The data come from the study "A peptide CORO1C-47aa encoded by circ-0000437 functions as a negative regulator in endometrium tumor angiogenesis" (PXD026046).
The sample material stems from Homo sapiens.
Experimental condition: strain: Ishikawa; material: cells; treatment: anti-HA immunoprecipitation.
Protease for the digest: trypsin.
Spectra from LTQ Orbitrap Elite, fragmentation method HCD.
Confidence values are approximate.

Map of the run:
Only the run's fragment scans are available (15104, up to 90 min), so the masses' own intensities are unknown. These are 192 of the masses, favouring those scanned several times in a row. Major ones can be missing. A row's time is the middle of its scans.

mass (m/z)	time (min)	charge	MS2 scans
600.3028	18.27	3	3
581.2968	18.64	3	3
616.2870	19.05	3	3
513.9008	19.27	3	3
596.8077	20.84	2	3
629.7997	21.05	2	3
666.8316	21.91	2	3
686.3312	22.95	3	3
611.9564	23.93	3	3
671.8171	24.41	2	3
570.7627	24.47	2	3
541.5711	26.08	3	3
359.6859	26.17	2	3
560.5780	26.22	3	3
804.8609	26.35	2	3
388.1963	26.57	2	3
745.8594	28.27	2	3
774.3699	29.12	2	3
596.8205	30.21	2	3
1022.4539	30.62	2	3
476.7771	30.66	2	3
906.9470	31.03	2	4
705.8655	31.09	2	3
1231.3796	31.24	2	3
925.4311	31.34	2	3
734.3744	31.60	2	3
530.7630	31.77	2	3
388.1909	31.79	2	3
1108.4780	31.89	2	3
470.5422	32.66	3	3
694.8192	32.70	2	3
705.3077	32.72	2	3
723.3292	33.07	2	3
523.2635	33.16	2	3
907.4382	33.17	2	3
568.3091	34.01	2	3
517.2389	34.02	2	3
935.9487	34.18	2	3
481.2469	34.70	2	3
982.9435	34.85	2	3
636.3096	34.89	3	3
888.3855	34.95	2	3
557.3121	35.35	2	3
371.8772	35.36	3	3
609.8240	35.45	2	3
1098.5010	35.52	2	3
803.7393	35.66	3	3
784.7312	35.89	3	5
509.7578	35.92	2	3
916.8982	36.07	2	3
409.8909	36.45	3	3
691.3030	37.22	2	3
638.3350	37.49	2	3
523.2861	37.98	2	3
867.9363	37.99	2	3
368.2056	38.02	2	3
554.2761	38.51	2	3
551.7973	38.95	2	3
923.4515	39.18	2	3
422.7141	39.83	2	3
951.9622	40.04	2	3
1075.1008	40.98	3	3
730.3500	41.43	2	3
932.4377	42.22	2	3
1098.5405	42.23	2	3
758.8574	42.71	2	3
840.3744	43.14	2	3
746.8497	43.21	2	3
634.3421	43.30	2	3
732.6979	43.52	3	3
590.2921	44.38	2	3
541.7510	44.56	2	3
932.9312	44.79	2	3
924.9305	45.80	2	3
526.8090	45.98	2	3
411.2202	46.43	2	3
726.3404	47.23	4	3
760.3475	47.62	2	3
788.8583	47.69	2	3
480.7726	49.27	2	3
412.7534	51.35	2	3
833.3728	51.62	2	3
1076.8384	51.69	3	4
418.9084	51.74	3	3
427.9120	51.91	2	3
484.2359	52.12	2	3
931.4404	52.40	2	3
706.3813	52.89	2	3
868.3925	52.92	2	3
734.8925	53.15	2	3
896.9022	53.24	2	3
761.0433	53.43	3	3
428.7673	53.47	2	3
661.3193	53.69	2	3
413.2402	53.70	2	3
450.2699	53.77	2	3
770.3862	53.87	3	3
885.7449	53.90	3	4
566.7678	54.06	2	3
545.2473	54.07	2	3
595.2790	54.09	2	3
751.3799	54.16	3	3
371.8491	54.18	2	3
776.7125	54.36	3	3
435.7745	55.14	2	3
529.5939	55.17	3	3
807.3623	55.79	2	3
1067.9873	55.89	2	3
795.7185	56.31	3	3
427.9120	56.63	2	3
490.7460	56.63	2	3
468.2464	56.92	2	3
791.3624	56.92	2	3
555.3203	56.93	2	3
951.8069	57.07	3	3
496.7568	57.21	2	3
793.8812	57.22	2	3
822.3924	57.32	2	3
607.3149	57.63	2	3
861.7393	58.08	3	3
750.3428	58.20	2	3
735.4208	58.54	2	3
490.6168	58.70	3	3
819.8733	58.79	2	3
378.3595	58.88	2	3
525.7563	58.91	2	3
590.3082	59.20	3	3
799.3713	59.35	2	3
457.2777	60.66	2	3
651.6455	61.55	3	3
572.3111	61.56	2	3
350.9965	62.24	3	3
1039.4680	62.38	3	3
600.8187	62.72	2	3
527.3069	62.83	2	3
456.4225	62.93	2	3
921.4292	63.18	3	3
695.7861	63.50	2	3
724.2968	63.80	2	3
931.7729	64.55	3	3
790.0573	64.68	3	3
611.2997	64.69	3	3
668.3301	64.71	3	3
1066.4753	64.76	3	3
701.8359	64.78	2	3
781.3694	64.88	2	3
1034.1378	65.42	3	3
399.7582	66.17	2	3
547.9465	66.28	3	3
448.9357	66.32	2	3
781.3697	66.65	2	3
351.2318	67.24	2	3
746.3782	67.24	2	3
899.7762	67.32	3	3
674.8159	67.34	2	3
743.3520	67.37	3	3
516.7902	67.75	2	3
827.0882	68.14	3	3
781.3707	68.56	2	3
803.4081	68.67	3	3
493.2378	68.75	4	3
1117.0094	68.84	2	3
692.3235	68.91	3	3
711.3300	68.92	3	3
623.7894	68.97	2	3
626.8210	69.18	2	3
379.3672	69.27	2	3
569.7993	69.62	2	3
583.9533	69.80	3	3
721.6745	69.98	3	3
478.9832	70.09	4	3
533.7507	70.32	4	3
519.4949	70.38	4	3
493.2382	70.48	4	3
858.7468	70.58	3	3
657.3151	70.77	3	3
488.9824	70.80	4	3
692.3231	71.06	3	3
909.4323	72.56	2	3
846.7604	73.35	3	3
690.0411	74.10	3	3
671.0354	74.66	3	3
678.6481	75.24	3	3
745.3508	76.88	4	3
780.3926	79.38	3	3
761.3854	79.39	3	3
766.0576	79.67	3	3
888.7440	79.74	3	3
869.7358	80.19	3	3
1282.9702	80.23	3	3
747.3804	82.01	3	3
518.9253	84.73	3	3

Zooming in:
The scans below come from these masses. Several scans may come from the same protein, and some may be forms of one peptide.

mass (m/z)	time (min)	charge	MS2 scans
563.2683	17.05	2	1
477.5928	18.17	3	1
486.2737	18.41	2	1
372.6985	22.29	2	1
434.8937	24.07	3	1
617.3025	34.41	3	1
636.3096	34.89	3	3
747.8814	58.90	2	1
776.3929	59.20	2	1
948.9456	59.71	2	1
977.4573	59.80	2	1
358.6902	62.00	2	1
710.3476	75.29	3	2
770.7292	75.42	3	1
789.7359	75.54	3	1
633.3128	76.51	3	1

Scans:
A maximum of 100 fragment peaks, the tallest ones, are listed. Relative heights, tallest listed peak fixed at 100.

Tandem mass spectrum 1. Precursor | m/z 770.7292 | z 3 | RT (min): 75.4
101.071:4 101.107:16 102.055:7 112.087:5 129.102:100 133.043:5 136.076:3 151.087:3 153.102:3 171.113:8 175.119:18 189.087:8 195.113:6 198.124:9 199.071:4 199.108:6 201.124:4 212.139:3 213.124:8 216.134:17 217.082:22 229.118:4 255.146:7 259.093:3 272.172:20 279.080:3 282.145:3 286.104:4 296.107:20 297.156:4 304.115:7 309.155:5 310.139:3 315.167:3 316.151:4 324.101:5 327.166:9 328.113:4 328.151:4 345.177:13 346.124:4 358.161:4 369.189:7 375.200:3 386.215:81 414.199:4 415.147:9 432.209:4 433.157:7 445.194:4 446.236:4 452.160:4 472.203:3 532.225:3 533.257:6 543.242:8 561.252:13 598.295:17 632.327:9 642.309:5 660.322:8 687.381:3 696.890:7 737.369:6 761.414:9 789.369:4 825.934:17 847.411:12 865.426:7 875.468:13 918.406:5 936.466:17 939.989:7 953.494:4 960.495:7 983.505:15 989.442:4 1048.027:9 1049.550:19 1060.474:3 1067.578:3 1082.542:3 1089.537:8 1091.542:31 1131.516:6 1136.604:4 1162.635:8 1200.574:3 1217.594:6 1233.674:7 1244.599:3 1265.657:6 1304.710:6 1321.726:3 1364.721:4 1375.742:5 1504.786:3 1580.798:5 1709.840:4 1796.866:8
Explained peaks: 175.119 is y1, 272.172 is y2, 386.215 is y3, 598.295 is y5, 953.494 is y8, 1321.726 is y12, 696.890 is y13++, 761.414 is y14++, 825.934 is y15++, 875.468 is y16++, 939.989 is y17++, 983.505 is y18++, 1048.027 is y19++, 1091.542 is y20++, 216.134 is b2, 345.177 is b3, 432.209 is b4, 561.252 is b5, 660.322 is b6, 789.369 is b7, 918.406 is b8, 989.442 is b9, 1060.474 is b10, 1131.516 is b11, 1244.599 is b12, 255.146 is y2-NH3, 369.189 is y3-NH3, 737.369 is y6-NH3, 865.426 is y7-NH3, 936.466 is y8-NH3, 1049.550 is y9-NH3, 1162.635 is y10-NH3, 1233.674 is y11-NH3, 1304.710 is y12-NH3, 1375.742 is y13-NH3, 1504.786 is y14-NH3, 1082.542 is y20-H2O++, 198.124 is b2-H2O, 199.108 is b2-NH3, 327.166 is b3-H2O, 328.151 is b3-NH3, 414.199 is b4-H2O, 543.242 is b5-H2O, 642.309 is b6-H2O, 101.107 is a1, 533.257 is a5, 632.327 is a6, 189.087 is int(SE-CO), 199.071 is int(SE-H2O), 201.124 is int(EV-CO), 217.082 is int(SE), 229.118 is int(EV), 259.093 is int(EE), 286.104 is int(SES-H2O), 304.115 is int(SES), 316.151 is int(SEV), 328.113 is int(ESE-H2O), 346.124 is int(ESE), 358.161 is int(EVE), 433.157 is int(SESE), 445.194 is int(ESEV), 101.071 is Q immonium, 102.055 is E immonium, 112.087 is R-NH3 immonium
Assignment: KSESEVEEAAAIIAQRPDNPR
Estimated probability: 0.99

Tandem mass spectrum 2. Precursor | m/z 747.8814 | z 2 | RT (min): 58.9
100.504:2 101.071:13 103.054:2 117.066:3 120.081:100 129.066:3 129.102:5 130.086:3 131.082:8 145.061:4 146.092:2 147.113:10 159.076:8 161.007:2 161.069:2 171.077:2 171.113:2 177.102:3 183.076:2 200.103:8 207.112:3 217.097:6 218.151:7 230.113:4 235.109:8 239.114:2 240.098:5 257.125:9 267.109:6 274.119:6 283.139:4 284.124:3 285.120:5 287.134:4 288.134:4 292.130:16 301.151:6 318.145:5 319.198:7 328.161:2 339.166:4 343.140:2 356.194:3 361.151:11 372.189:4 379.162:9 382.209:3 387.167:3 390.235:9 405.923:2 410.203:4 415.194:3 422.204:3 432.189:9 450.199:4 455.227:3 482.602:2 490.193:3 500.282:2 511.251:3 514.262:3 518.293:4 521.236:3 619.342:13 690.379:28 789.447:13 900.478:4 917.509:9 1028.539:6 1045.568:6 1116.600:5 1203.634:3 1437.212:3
Explained peaks: 147.113 is y1, 218.151 is y2, 319.198 is y3, 390.235 is y4, 518.293 is y5, 619.342 is y6, 690.379 is y7, 789.447 is y8, 917.509 is y9, 1045.568 is y10, 1116.600 is y11, 1203.634 is y12, 145.061 is b2, 292.130 is b3, 379.162 is b4, 450.199 is b5, 129.102 is y1-H2O, 130.086 is y1-NH3, 500.282 is y5-H2O, 900.478 is y9-NH3, 1028.539 is y10-NH3, 274.119 is b3-H2O, 361.151 is b4-H2O, 432.189 is b5-H2O, 117.066 is a2, 422.204 is a5, 131.082 is int(SA-CO), 159.076 is int(SA), 171.113 is int(VA), 200.103 is int(AQ), 207.112 is int(FS-CO), 217.097 is int(FS-H2O), 230.113 is int(TQ), 235.109 is int(FS), 257.125 is int(QQ), 283.139 is int(ATQ-H2O), 287.134 is int(SAQ), 301.151 is int(ATQ), 328.161 is int(AQQ), 356.194 is int(QQV), 372.189 is int(ATQA), 415.194 is int(SAQQ), 101.071 is Q immonium, 120.081 is F immonium
Assignment: SGFSAQQVATQATAK
Estimated probability: 0.99

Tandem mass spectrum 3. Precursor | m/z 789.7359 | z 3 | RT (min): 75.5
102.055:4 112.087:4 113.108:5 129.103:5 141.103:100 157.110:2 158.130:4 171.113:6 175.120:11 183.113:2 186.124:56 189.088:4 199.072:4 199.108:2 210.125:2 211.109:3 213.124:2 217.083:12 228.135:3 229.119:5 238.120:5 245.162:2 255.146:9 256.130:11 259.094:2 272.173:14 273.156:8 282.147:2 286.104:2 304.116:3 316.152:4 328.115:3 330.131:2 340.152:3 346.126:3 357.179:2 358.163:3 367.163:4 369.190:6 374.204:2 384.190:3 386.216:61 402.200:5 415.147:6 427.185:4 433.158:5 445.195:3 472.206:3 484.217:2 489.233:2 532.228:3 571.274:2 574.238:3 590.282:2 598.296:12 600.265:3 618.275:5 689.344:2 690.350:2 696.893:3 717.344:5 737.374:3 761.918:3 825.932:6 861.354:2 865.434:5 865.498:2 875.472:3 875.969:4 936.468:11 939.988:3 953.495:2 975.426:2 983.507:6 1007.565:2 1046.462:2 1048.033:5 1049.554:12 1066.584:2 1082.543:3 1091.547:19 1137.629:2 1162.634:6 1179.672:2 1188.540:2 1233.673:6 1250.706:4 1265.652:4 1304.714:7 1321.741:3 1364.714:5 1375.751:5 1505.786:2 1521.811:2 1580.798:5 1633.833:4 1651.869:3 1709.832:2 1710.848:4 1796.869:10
Relative to scan 1, this peptide measures about 57.02 Da heavier. Shared peaks include that scan's y12, y13++, y15++, y16++, y17++, y18++, y19++ and y20++. Shifted by that mass: scan 1's b2 to 273.156, b3 to 402.200, b4 to 489.233, b5 to 618.275, b6 to 717.344.
Explained peaks: 175.120 is y1, 272.173 is y2, 386.216 is y3, 598.296 is y5, 953.495 is y8, 1066.584 is y9, 1179.672 is y10, 1250.706 is y11, 1321.741 is y12, 696.893 is y13++, 1521.811 is y14, 825.932 is y15++, 875.472 is y16++, 939.988 is y17++, 983.507 is y18++, 1048.033 is y19++, 1091.547 is y20++, 186.124 is b1, 273.156 is b2, 402.200 is b3, 489.233 is b4, 618.275 is b5, 717.344 is b6, 975.426 is b8, 1046.462 is b9, 1188.540 is b11, 157.110 is y1-H2O, 369.190 is y3-NH3, 484.217 is y4-NH3, 737.374 is y6-NH3, 865.434 is y7-NH3, 936.468 is y8-NH3, 1049.554 is y9-NH3, 1162.634 is y10-NH3, 1233.673 is y11-NH3, 1304.714 is y12-NH3, 1375.751 is y13-NH3, 1633.833 is y15-NH3, 1082.543 is y20-H2O++, 255.146 is b2-H2O, 256.130 is b2-NH3, 384.190 is b3-H2O, 472.206 is b4-NH3, 600.265 is b5-H2O, 158.130 is a1, 245.162 is a2, 374.204 is a3, 590.282 is a5, 689.344 is a6, 189.088 is int(SE-CO), 199.072 is int(SE-H2O), 211.109 is int(EV-H2O), 217.083 is int(SE), 229.119 is int(EV), 259.094 is int(EE), 286.104 is int(SES-H2O), 304.116 is int(SES), 316.152 is int(SEV), 328.115 is int(ESE-H2O), 330.131 is int(EEA), 340.152 is int(EVE-H2O), 346.126 is int(ESE), 358.163 is int(EVE), 433.158 is int(SESE), 445.195 is int(ESEV), 102.055 is E immonium, 112.087 is R-NH3 immonium, 875.969 is y16++ isotope
Assignment: (+57.02)-KSESEVEEAAAIIAQRPDNPR
Estimated probability: 0.90

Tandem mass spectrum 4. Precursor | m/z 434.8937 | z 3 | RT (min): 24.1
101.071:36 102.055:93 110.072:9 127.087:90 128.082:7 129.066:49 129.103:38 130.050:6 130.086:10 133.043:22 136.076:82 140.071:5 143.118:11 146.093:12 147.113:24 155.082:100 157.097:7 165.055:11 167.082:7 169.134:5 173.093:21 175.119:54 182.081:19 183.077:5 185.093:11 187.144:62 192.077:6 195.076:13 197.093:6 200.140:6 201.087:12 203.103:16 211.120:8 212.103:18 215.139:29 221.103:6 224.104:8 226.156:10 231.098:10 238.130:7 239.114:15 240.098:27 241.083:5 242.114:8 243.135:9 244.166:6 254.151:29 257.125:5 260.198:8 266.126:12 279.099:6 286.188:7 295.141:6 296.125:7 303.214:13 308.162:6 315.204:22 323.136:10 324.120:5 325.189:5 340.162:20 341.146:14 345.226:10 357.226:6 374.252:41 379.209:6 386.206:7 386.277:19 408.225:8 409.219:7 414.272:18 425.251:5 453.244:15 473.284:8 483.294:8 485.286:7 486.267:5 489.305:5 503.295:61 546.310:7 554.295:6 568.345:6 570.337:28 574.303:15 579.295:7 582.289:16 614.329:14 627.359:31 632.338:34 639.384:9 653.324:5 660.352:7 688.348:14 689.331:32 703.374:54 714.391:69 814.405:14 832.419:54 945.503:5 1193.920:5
Explained peaks: 175.119 is y1, 303.214 is y2, 374.252 is y3, 503.295 is y4, 632.338 is y5, 703.374 is y6, 832.419 is y7, 945.503 is y8, 257.125 is b2, 286.188 is y2-NH3, 357.226 is y3-NH3, 485.286 is y4-H2O, 486.267 is y4-NH3, 614.329 is y5-H2O, 308.162 is y5-NH3++, 814.405 is y7-H2O, 579.295 is y10-NH3++, 239.114 is b2-H2O, 240.098 is b2-NH3, 340.162 is b3-H2O, 341.146 is b3-NH3, 453.244 is b4-H2O, 582.289 is b5-H2O, 653.324 is b6-H2O, 101.071 is a1, 102.055 is E immonium
Assignment: QQTLEAEEAKR
Estimated probability: 0.99
Looks chimeric with: GPSGPQGIR/2 at m/z 434.74, with 155.082 is b2, 242.114 is b3, 345.226 is y3, 473.284 is y4, 570.337 is y5, 627.359 is y6, 714.391 is y7

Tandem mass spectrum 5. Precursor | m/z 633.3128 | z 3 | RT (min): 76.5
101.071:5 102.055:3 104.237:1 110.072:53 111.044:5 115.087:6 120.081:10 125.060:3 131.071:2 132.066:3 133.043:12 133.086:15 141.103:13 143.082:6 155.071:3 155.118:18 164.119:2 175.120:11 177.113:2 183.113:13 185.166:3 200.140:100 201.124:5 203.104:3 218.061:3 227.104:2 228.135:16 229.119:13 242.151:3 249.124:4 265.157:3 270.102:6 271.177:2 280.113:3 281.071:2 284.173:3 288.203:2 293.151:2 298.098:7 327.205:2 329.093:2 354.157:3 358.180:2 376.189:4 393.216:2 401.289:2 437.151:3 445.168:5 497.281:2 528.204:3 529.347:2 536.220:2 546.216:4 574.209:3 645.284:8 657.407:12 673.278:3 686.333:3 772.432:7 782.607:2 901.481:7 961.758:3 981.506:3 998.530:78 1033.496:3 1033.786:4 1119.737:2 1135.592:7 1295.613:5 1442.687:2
Explained peaks: 175.120 is y1, 288.203 is y2, 401.289 is y3, 529.347 is y4, 657.407 is y5, 772.432 is y6, 901.481 is y7, 998.530 is y8, 1135.592 is y9, 1295.613 is y10, 1442.687 is y11, 228.135 is b2, 327.205 is b3, 271.177 is y2-NH3, 981.506 is y8-NH3, 200.140 is a2, 201.124 is int(VE-CO), 227.104 is int(PE), 229.119 is int(VE), 242.151 is int(QL), 270.102 is int(C(+57.02)H-CO), 298.098 is int(C(+57.02)H), 358.180 is int(VEF-H2O), 376.189 is int(VEF), 437.151 is int(EFC(+57.02)), 445.168 is int(FC(+57.02)H), 536.220 is int(VEFC(+57.02)), 574.209 is int(EFC(+57.02)H), 101.071 is Q immonium, 102.055 is E immonium, 110.072 is H immonium, 120.081 is F immonium, 133.043 is C(cam) immonium
Assignment: NIVEFC(+57.02)HPEDQQLLR
Estimated probability: 0.99

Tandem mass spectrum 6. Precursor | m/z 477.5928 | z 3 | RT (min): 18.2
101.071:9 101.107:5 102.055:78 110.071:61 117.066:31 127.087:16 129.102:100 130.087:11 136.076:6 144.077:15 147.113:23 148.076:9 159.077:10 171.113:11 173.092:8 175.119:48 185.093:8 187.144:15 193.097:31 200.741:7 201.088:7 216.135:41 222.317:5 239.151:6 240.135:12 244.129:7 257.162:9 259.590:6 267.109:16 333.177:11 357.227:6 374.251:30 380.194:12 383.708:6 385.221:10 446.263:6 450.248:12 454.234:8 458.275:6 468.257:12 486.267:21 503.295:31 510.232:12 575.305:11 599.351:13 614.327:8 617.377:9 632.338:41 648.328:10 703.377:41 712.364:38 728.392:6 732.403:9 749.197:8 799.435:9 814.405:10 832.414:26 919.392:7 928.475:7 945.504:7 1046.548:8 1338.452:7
Against scan 4, this peptide measures about 128.10 Da heavier. The peaks in common include that scan's y1, y3, y4, y5, y6, y7 and y8. Moved by the same mass: scan 4's b2 to 385.221 (b3 here).
Explained peaks: 175.119 is y1, 374.251 is y3, 503.295 is y4, 632.338 is y5, 703.377 is y6, 832.414 is y7, 945.504 is y8, 1046.548 is y9, 257.162 is b2, 385.221 is b3, 486.267 is b4, 599.351 is b5, 728.392 is b6, 799.435 is b7, 928.475 is b8, 614.327 is y5-H2O, 814.405 is y7-H2O, 239.151 is b2-H2O, 240.135 is b2-NH3, 468.257 is b4-H2O, 101.107 is a1, 357.227 is a3, 458.275 is a4, 101.071 is Q immonium, 102.055 is E immonium
Assignment: KQQTLEAEEAKR
Estimated probability: 0.99

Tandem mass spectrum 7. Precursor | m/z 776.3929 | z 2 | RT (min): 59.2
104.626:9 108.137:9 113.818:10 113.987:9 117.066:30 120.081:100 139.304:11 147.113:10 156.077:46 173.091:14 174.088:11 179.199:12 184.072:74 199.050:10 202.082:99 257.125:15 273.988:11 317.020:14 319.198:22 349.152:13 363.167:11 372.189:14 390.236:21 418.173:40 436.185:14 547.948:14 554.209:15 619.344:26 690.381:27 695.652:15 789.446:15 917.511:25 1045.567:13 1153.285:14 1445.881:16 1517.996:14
Relative to scan 2, the neutral mass is about 57.02 Da heavier. Shared peaks include that scan's y1, y3, y4, y6, y7, y8, y9 and y10. Moved by the same mass: that scan's b2 to 202.082, b3 to 349.152, b4 to 436.185.
Explained peaks: 147.113 is y1, 319.198 is y3, 390.236 is y4, 619.344 is y6, 690.381 is y7, 789.446 is y8, 917.511 is y9, 1045.567 is y10, 202.082 is b2, 349.152 is b3, 436.185 is b4, 184.072 is b2-H2O, 418.173 is b4-H2O, 117.066 is a1, 174.088 is a2, 173.091 is int(AT), 257.125 is int(QQ), 363.167 is int(GFSA), 372.189 is int(ATQA), 120.081 is F immonium
Assignment: (+57.02)-SGFSAQQVATQATAK
Estimated probability: 0.75
Other candidates: something else (prob. 0.25)

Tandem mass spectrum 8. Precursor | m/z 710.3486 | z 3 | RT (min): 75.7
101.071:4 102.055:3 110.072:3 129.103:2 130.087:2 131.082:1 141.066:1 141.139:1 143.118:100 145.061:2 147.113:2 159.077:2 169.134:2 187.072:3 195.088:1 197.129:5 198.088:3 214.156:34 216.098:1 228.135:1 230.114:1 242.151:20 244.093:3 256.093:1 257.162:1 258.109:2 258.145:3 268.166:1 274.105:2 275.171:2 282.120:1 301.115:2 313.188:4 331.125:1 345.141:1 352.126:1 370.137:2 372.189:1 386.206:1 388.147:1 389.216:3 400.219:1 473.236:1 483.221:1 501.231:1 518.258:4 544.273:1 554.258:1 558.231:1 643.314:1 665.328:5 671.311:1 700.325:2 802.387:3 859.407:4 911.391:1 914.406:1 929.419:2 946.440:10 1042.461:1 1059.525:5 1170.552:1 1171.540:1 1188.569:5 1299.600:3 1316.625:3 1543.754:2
Explained peaks: 147.113 is y1, 275.171 is y2, 389.216 is y3, 518.258 is y4, 665.328 is y5, 802.387 is y6, 859.407 is y7, 946.440 is y8, 1059.525 is y9, 1188.569 is y10, 1316.625 is y11, 1543.754 is y14, 242.151 is b2, 313.188 is b3, 400.219 is b4, 700.325 is b8, 129.103 is y1-H2O, 130.087 is y1-NH3, 257.162 is y2-H2O, 258.145 is y2-NH3, 372.189 is y3-NH3, 501.231 is y4-NH3, 929.419 is y8-NH3, 1170.552 is y10-H2O, 1171.540 is y10-NH3, 1299.600 is y11-NH3, 143.118 is a1, 214.156 is a2, 131.082 is int(AS-CO), 141.066 is int(AS-H2O), 145.061 is int(SG), 159.077 is int(AS), 187.072 is int(GE), 195.088 is int(GH), 198.088 is int(ASG-H2O), 216.098 is int(ASG), 228.135 is int(GGL), 230.114 is int(AAS), 244.093 is int(EN), 256.093 is int(SGE-H2O), 258.109 is int(QE), 274.105 is int(SGE), 282.120 is int(SGH), 301.115 is int(GEGG), 331.125 is int(SGEG), 345.141 is int(ASGE), 101.071 is Q immonium, 102.055 is E immonium, 110.072 is H immonium
Assignment: (+57.02)-LAASGEGGLQELSGHFENQK
Estimated probability: 0.75
Other candidates: something else (prob. 0.25)

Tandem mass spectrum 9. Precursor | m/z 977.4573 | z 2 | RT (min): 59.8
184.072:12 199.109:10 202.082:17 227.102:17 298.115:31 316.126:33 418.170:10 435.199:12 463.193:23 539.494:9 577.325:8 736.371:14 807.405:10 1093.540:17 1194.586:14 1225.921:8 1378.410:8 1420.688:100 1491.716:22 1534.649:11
Explained peaks: 736.371 is y6, 807.405 is y7, 1093.540 is y10, 1194.586 is y11, 1420.688 is y13, 1491.716 is y14, 202.082 is b2, 316.126 is b3, 463.193 is b4, 184.072 is b2-H2O, 298.115 is b3-H2O, 435.199 is a4, 199.109 is int(PE-CO), 227.102 is int(PE)
Assignment: (+57.02)-GSNFAPETGQTAGQFQTR
Estimated probability: 0.40
Other candidates: something else (prob. 0.60)

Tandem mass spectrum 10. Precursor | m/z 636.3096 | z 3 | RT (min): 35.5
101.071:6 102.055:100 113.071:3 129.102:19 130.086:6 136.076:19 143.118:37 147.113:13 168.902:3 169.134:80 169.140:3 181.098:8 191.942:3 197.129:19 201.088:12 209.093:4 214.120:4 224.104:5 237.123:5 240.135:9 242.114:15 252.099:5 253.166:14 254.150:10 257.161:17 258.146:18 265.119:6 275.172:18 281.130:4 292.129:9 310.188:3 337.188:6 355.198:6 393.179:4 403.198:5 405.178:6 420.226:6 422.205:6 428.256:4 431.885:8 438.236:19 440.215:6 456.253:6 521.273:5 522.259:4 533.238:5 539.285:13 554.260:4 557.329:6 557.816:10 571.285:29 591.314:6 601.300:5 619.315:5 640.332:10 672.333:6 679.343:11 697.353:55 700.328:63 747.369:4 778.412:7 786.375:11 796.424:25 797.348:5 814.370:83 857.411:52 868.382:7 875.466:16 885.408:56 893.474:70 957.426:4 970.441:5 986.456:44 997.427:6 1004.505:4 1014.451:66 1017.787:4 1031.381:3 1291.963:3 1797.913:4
Explained peaks: 147.113 is y1, 275.172 is y2, 438.236 is y3, 539.285 is y4, 640.332 is y5, 697.353 is y6, 796.424 is y7, 893.474 is y8, 456.253 is b3, 571.285 is b4, 700.328 is b5, 814.370 is b6, 885.408 is b7, 1014.451 is b8, 129.102 is y1-H2O, 130.086 is y1-NH3, 257.161 is y2-H2O, 258.146 is y2-NH3, 420.226 is y3-H2O, 521.273 is y4-H2O, 522.259 is y4-NH3, 679.343 is y6-H2O, 778.412 is y7-H2O, 875.466 is y8-H2O, 1004.505 is y9-H2O, 310.188 is b2-NH3, 554.260 is b4-NH3, 797.348 is b6-NH3, 868.382 is b7-NH3, 997.427 is b8-NH3, 143.118 is a1, 672.333 is a5, 786.375 is a6, 857.411 is a7, 986.456 is a8, 169.134 is int(PV-CO), 197.129 is int(PV), 201.088 is int(AE), 237.123 is int(TY-CO), 254.150 is int(PVG), 265.119 is int(TY), 292.129 is int(YQ), 355.198 is int(PVGT), 393.179 is int(TYQ), 101.071 is Q immonium, 102.055 is E immonium, 136.076 is Y immonium
Assignment: (+57.02)-LREDENAEPVGTTYQK
Estimated probability: 0.70
Other candidates: something else (prob. 0.30)

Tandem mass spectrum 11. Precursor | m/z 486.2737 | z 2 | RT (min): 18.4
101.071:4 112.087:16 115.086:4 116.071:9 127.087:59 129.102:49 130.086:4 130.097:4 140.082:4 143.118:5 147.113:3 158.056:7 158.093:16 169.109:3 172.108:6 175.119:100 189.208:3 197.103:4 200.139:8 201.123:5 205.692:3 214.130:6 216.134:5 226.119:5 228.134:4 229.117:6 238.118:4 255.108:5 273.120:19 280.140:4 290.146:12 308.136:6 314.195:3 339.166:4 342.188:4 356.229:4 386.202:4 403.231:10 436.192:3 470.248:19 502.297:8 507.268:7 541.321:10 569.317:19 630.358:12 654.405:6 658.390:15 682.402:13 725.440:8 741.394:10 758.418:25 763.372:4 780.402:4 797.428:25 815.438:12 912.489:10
Explained peaks: 175.119 is y1, 502.297 is y4, 630.358 is y5, 758.418 is y6, 815.438 is y7, 214.130 is b2, 342.188 is b3, 470.248 is b4, 797.428 is b7, 158.093 is y1-NH3, 741.394 is y6-NH3, 197.103 is b2-NH3, 780.402 is b7-NH3, 314.195 is a3, 101.071 is Q immonium, 112.087 is R-NH3 immonium
Assignment: RGQQDVLR
Estimated probability: 0.90
Other candidates: RGQQVDLR (prob. 0.10)
These differ by one swap of neighbours.

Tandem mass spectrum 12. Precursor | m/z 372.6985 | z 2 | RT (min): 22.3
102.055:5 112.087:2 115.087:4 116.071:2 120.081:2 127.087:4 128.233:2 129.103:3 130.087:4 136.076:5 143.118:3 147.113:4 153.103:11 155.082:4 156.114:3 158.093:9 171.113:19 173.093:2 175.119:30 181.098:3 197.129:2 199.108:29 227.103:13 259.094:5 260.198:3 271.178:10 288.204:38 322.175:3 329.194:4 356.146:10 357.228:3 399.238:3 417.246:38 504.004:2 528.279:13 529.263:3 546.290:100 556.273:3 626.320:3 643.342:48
Explained peaks: 147.113 is y1, 417.246 is y4, 546.290 is y5, 643.342 is y6, 322.175 is y6++, 199.108 is b2, 129.103 is y1-H2O, 130.087 is y1-NH3, 271.178 is y3-H2O, 399.238 is y4-H2O, 528.279 is y5-H2O, 529.263 is y5-NH3, 626.320 is y6-NH3, 181.098 is b2-H2O, 171.113 is a2, 227.103 is int(PE), 102.055 is E immonium
Assignment: TPEQAAK
Estimated probability: 0.90
Other candidates: TPSGPSAK (prob. 0.05)
More than one sequence is compatible with the scan.

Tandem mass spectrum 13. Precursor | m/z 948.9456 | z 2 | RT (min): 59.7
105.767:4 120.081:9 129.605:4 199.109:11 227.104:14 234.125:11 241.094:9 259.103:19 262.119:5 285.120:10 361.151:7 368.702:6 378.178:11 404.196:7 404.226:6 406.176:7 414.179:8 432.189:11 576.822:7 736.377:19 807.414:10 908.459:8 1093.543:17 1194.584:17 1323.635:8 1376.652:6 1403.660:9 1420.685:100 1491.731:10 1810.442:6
Explained peaks: 404.226 is y3, 736.377 is y6, 807.414 is y7, 908.459 is y8, 1093.543 is y10, 1194.584 is y11, 1323.635 is y12, 1420.685 is y13, 1491.731 is y14, 259.103 is b3, 406.176 is b4, 1403.660 is y13-NH3, 241.094 is b3-H2O, 378.178 is a4, 199.109 is int(PE-CO), 227.104 is int(PE), 234.125 is int(NF-CO), 262.119 is int(NF), 404.196 is int(QFQ), 120.081 is F immonium
Assignment: GSNFAPETGQTAGQFQTR
Estimated probability: 0.99

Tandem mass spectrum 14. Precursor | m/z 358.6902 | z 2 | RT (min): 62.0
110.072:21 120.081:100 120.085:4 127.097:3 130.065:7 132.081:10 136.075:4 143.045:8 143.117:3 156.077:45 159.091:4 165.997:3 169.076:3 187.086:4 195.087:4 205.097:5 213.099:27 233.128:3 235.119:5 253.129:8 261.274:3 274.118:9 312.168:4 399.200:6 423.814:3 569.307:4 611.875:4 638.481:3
Explained peaks: 156.077 is y1, 213.099 is y2, 312.168 is y3, 399.200 is y4, 569.307 is y6, 205.097 is b2, 195.087 is y2-H2O, 187.086 is b2-H2O, 110.072 is H immonium, 120.081 is F immonium
Assignment: FGLSVGH
Estimated probability: 0.99

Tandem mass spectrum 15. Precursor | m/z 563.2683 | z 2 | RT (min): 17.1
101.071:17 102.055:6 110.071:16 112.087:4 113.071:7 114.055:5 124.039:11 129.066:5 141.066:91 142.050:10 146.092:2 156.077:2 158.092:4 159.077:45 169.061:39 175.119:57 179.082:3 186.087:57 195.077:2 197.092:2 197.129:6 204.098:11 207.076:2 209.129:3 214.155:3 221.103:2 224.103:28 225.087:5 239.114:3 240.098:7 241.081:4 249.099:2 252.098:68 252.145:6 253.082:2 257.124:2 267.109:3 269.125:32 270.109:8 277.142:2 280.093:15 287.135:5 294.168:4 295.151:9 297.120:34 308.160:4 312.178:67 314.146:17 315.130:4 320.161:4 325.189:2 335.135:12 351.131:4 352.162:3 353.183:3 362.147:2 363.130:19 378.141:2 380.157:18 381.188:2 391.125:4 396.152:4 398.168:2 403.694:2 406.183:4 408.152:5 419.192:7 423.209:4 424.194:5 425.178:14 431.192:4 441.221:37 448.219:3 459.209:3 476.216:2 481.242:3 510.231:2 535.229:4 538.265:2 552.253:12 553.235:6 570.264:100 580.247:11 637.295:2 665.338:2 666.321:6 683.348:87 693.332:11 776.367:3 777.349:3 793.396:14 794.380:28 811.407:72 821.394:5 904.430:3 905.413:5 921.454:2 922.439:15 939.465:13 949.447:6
Explained peaks: 175.119 is y1, 312.178 is y2, 441.221 is y3, 570.264 is y4, 683.348 is y5, 811.407 is y6, 939.465 is y7, 315.130 is b2, 476.216 is b7++, 158.092 is y1-NH3, 294.168 is y2-H2O, 295.151 is y2-NH3, 423.209 is y3-H2O, 424.194 is y3-NH3, 552.253 is y4-H2O, 553.235 is y4-NH3, 665.338 is y5-H2O, 666.321 is y5-NH3, 793.396 is y6-H2O, 794.380 is y6-NH3, 921.454 is y7-H2O, 922.439 is y7-NH3, 297.120 is b2-H2O, 425.178 is b3-H2O, 538.265 is b4-H2O, 159.077 is a1, 287.135 is a2, 239.114 is int(EH-CO), 249.099 is int(EH-H2O), 257.124 is int(QQ), 267.109 is int(EH), 378.141 is int(EEH-H2O), 396.152 is int(EEH), 101.071 is Q immonium, 102.055 is E immonium, 110.071 is H immonium, 112.087 is R-NH3 immonium
Assignment: (+57.02)-EQQIEEHR
Estimated probability: 0.70
Other candidates: E(+57.02)QQIEEHR (prob. 0.20)
The peaks do not settle the modification site.

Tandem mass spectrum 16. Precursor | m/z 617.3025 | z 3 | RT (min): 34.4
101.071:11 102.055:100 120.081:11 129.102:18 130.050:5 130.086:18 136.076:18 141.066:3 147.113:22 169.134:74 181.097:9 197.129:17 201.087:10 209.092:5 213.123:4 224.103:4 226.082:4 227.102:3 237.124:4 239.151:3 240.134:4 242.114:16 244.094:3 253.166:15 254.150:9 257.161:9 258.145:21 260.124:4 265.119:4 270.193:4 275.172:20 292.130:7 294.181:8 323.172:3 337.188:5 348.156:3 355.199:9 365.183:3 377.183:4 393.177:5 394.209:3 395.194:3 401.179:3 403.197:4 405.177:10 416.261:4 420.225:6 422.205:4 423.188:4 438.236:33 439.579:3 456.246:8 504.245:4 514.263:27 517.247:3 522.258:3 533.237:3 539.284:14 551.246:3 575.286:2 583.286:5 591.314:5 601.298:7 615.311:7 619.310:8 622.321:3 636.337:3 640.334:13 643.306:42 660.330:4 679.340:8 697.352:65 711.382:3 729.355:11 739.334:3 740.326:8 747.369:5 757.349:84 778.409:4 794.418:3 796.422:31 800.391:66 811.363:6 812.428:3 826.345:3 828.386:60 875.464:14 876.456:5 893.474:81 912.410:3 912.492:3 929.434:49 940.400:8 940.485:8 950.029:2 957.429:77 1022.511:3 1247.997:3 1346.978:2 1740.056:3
Explained peaks: 147.113 is y1, 275.172 is y2, 438.236 is y3, 539.284 is y4, 640.334 is y5, 697.352 is y6, 796.422 is y7, 893.474 is y8, 1022.511 is y9, 270.193 is b2, 514.263 is b4, 643.306 is b5, 757.349 is b6, 828.386 is b7, 957.429 is b8, 129.102 is y1-H2O, 130.086 is y1-NH3, 257.161 is y2-H2O, 258.145 is y2-NH3, 420.225 is y3-H2O, 522.258 is y4-NH3, 622.321 is y5-H2O, 679.340 is y6-H2O, 778.409 is y7-H2O, 875.464 is y8-H2O, 876.456 is y8-NH3, 253.166 is b2-NH3, 739.334 is b6-H2O, 740.326 is b6-NH3, 811.363 is b7-NH3, 940.400 is b8-NH3, 615.311 is a5, 729.355 is a6, 800.391 is a7, 929.434 is a8, 169.134 is int(PV-CO), 197.129 is int(PV), 201.087 is int(AE), 209.092 is int(EP-H2O), 226.082 is int(EN-H2O), 227.102 is int(EP), 237.124 is int(TY-CO), 242.114 is int(GTT-H2O), 244.094 is int(EN), 254.150 is int(PVG), 260.124 is int(GTT), 265.119 is int(TY), 292.130 is int(YQ), 355.199 is int(PVGT), 393.177 is int(TYQ), 401.179 is int(RED), 423.188 is int(GTTY), 456.246 is int(PVGTT), 619.310 is int(PVGTTY), 101.071 is Q immonium, 102.055 is E immonium, 136.076 is Y immonium
Assignment: LREDENAEPVGTTYQK
Estimated probability: 0.99

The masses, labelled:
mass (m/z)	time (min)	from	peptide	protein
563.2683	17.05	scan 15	(+57.02)-EQQIEEHR (site uncertain)	DBN1
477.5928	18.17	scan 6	KQQTLEAEEAKR	DBN1
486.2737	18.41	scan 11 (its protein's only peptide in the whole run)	RGQQDVLR	FBN2 (rests on one peptide)
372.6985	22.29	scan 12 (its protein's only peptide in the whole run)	TPEQAAK	HNRNPL (rests on one peptide)
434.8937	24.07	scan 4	QQTLEAEEAKR	DBN1
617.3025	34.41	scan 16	LREDENAEPVGTTYQK	DBN1
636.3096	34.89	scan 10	(+57.02)-LREDENAEPVGTTYQK (uncertain)	DBN1, if the peptide is right
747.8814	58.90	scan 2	SGFSAQQVATQATAK	ARNT
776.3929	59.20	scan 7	(+57.02)-SGFSAQQVATQATAK (uncertain)	ARNT, if the peptide is right
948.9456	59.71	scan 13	GSNFAPETGQTAGQFQTR	ARNT
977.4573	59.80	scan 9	(+57.02)-GSNFAPETGQTAGQFQTR (only a guess)	ARNT, if the peptide is right
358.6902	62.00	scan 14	FGLSVGH	NQO1
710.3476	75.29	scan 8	(+57.02)-LAASGEGGLQELSGHFENQK (uncertain)	DBN1, if the peptide is right
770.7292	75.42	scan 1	KSESEVEEAAAIIAQRPDNPR	DBN1
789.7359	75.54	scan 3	(+57.02)-KSESEVEEAAAIIAQRPDNPR	DBN1
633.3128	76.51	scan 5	NIVEFC(+57.02)HPEDQQLLR	ARNT

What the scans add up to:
- Scans 1, 3, 4, 6, 15 and 16: 5 peptides of Drebrin (DBN1, Q16643). These scans cover residues 150-165, 229-236, 238-249 and 271-291 of its 649 residues. Scans 8 and 10 may belong here too.
- Scans 2, 5 and 13: 3 peptides of Aryl hydrocarbon receptor nuclear translocator (ARNT, P27540). These scans cover residues 395-409, 645-659 and 701-718 of its 789 residues. Scans 7 and 9 may belong here too.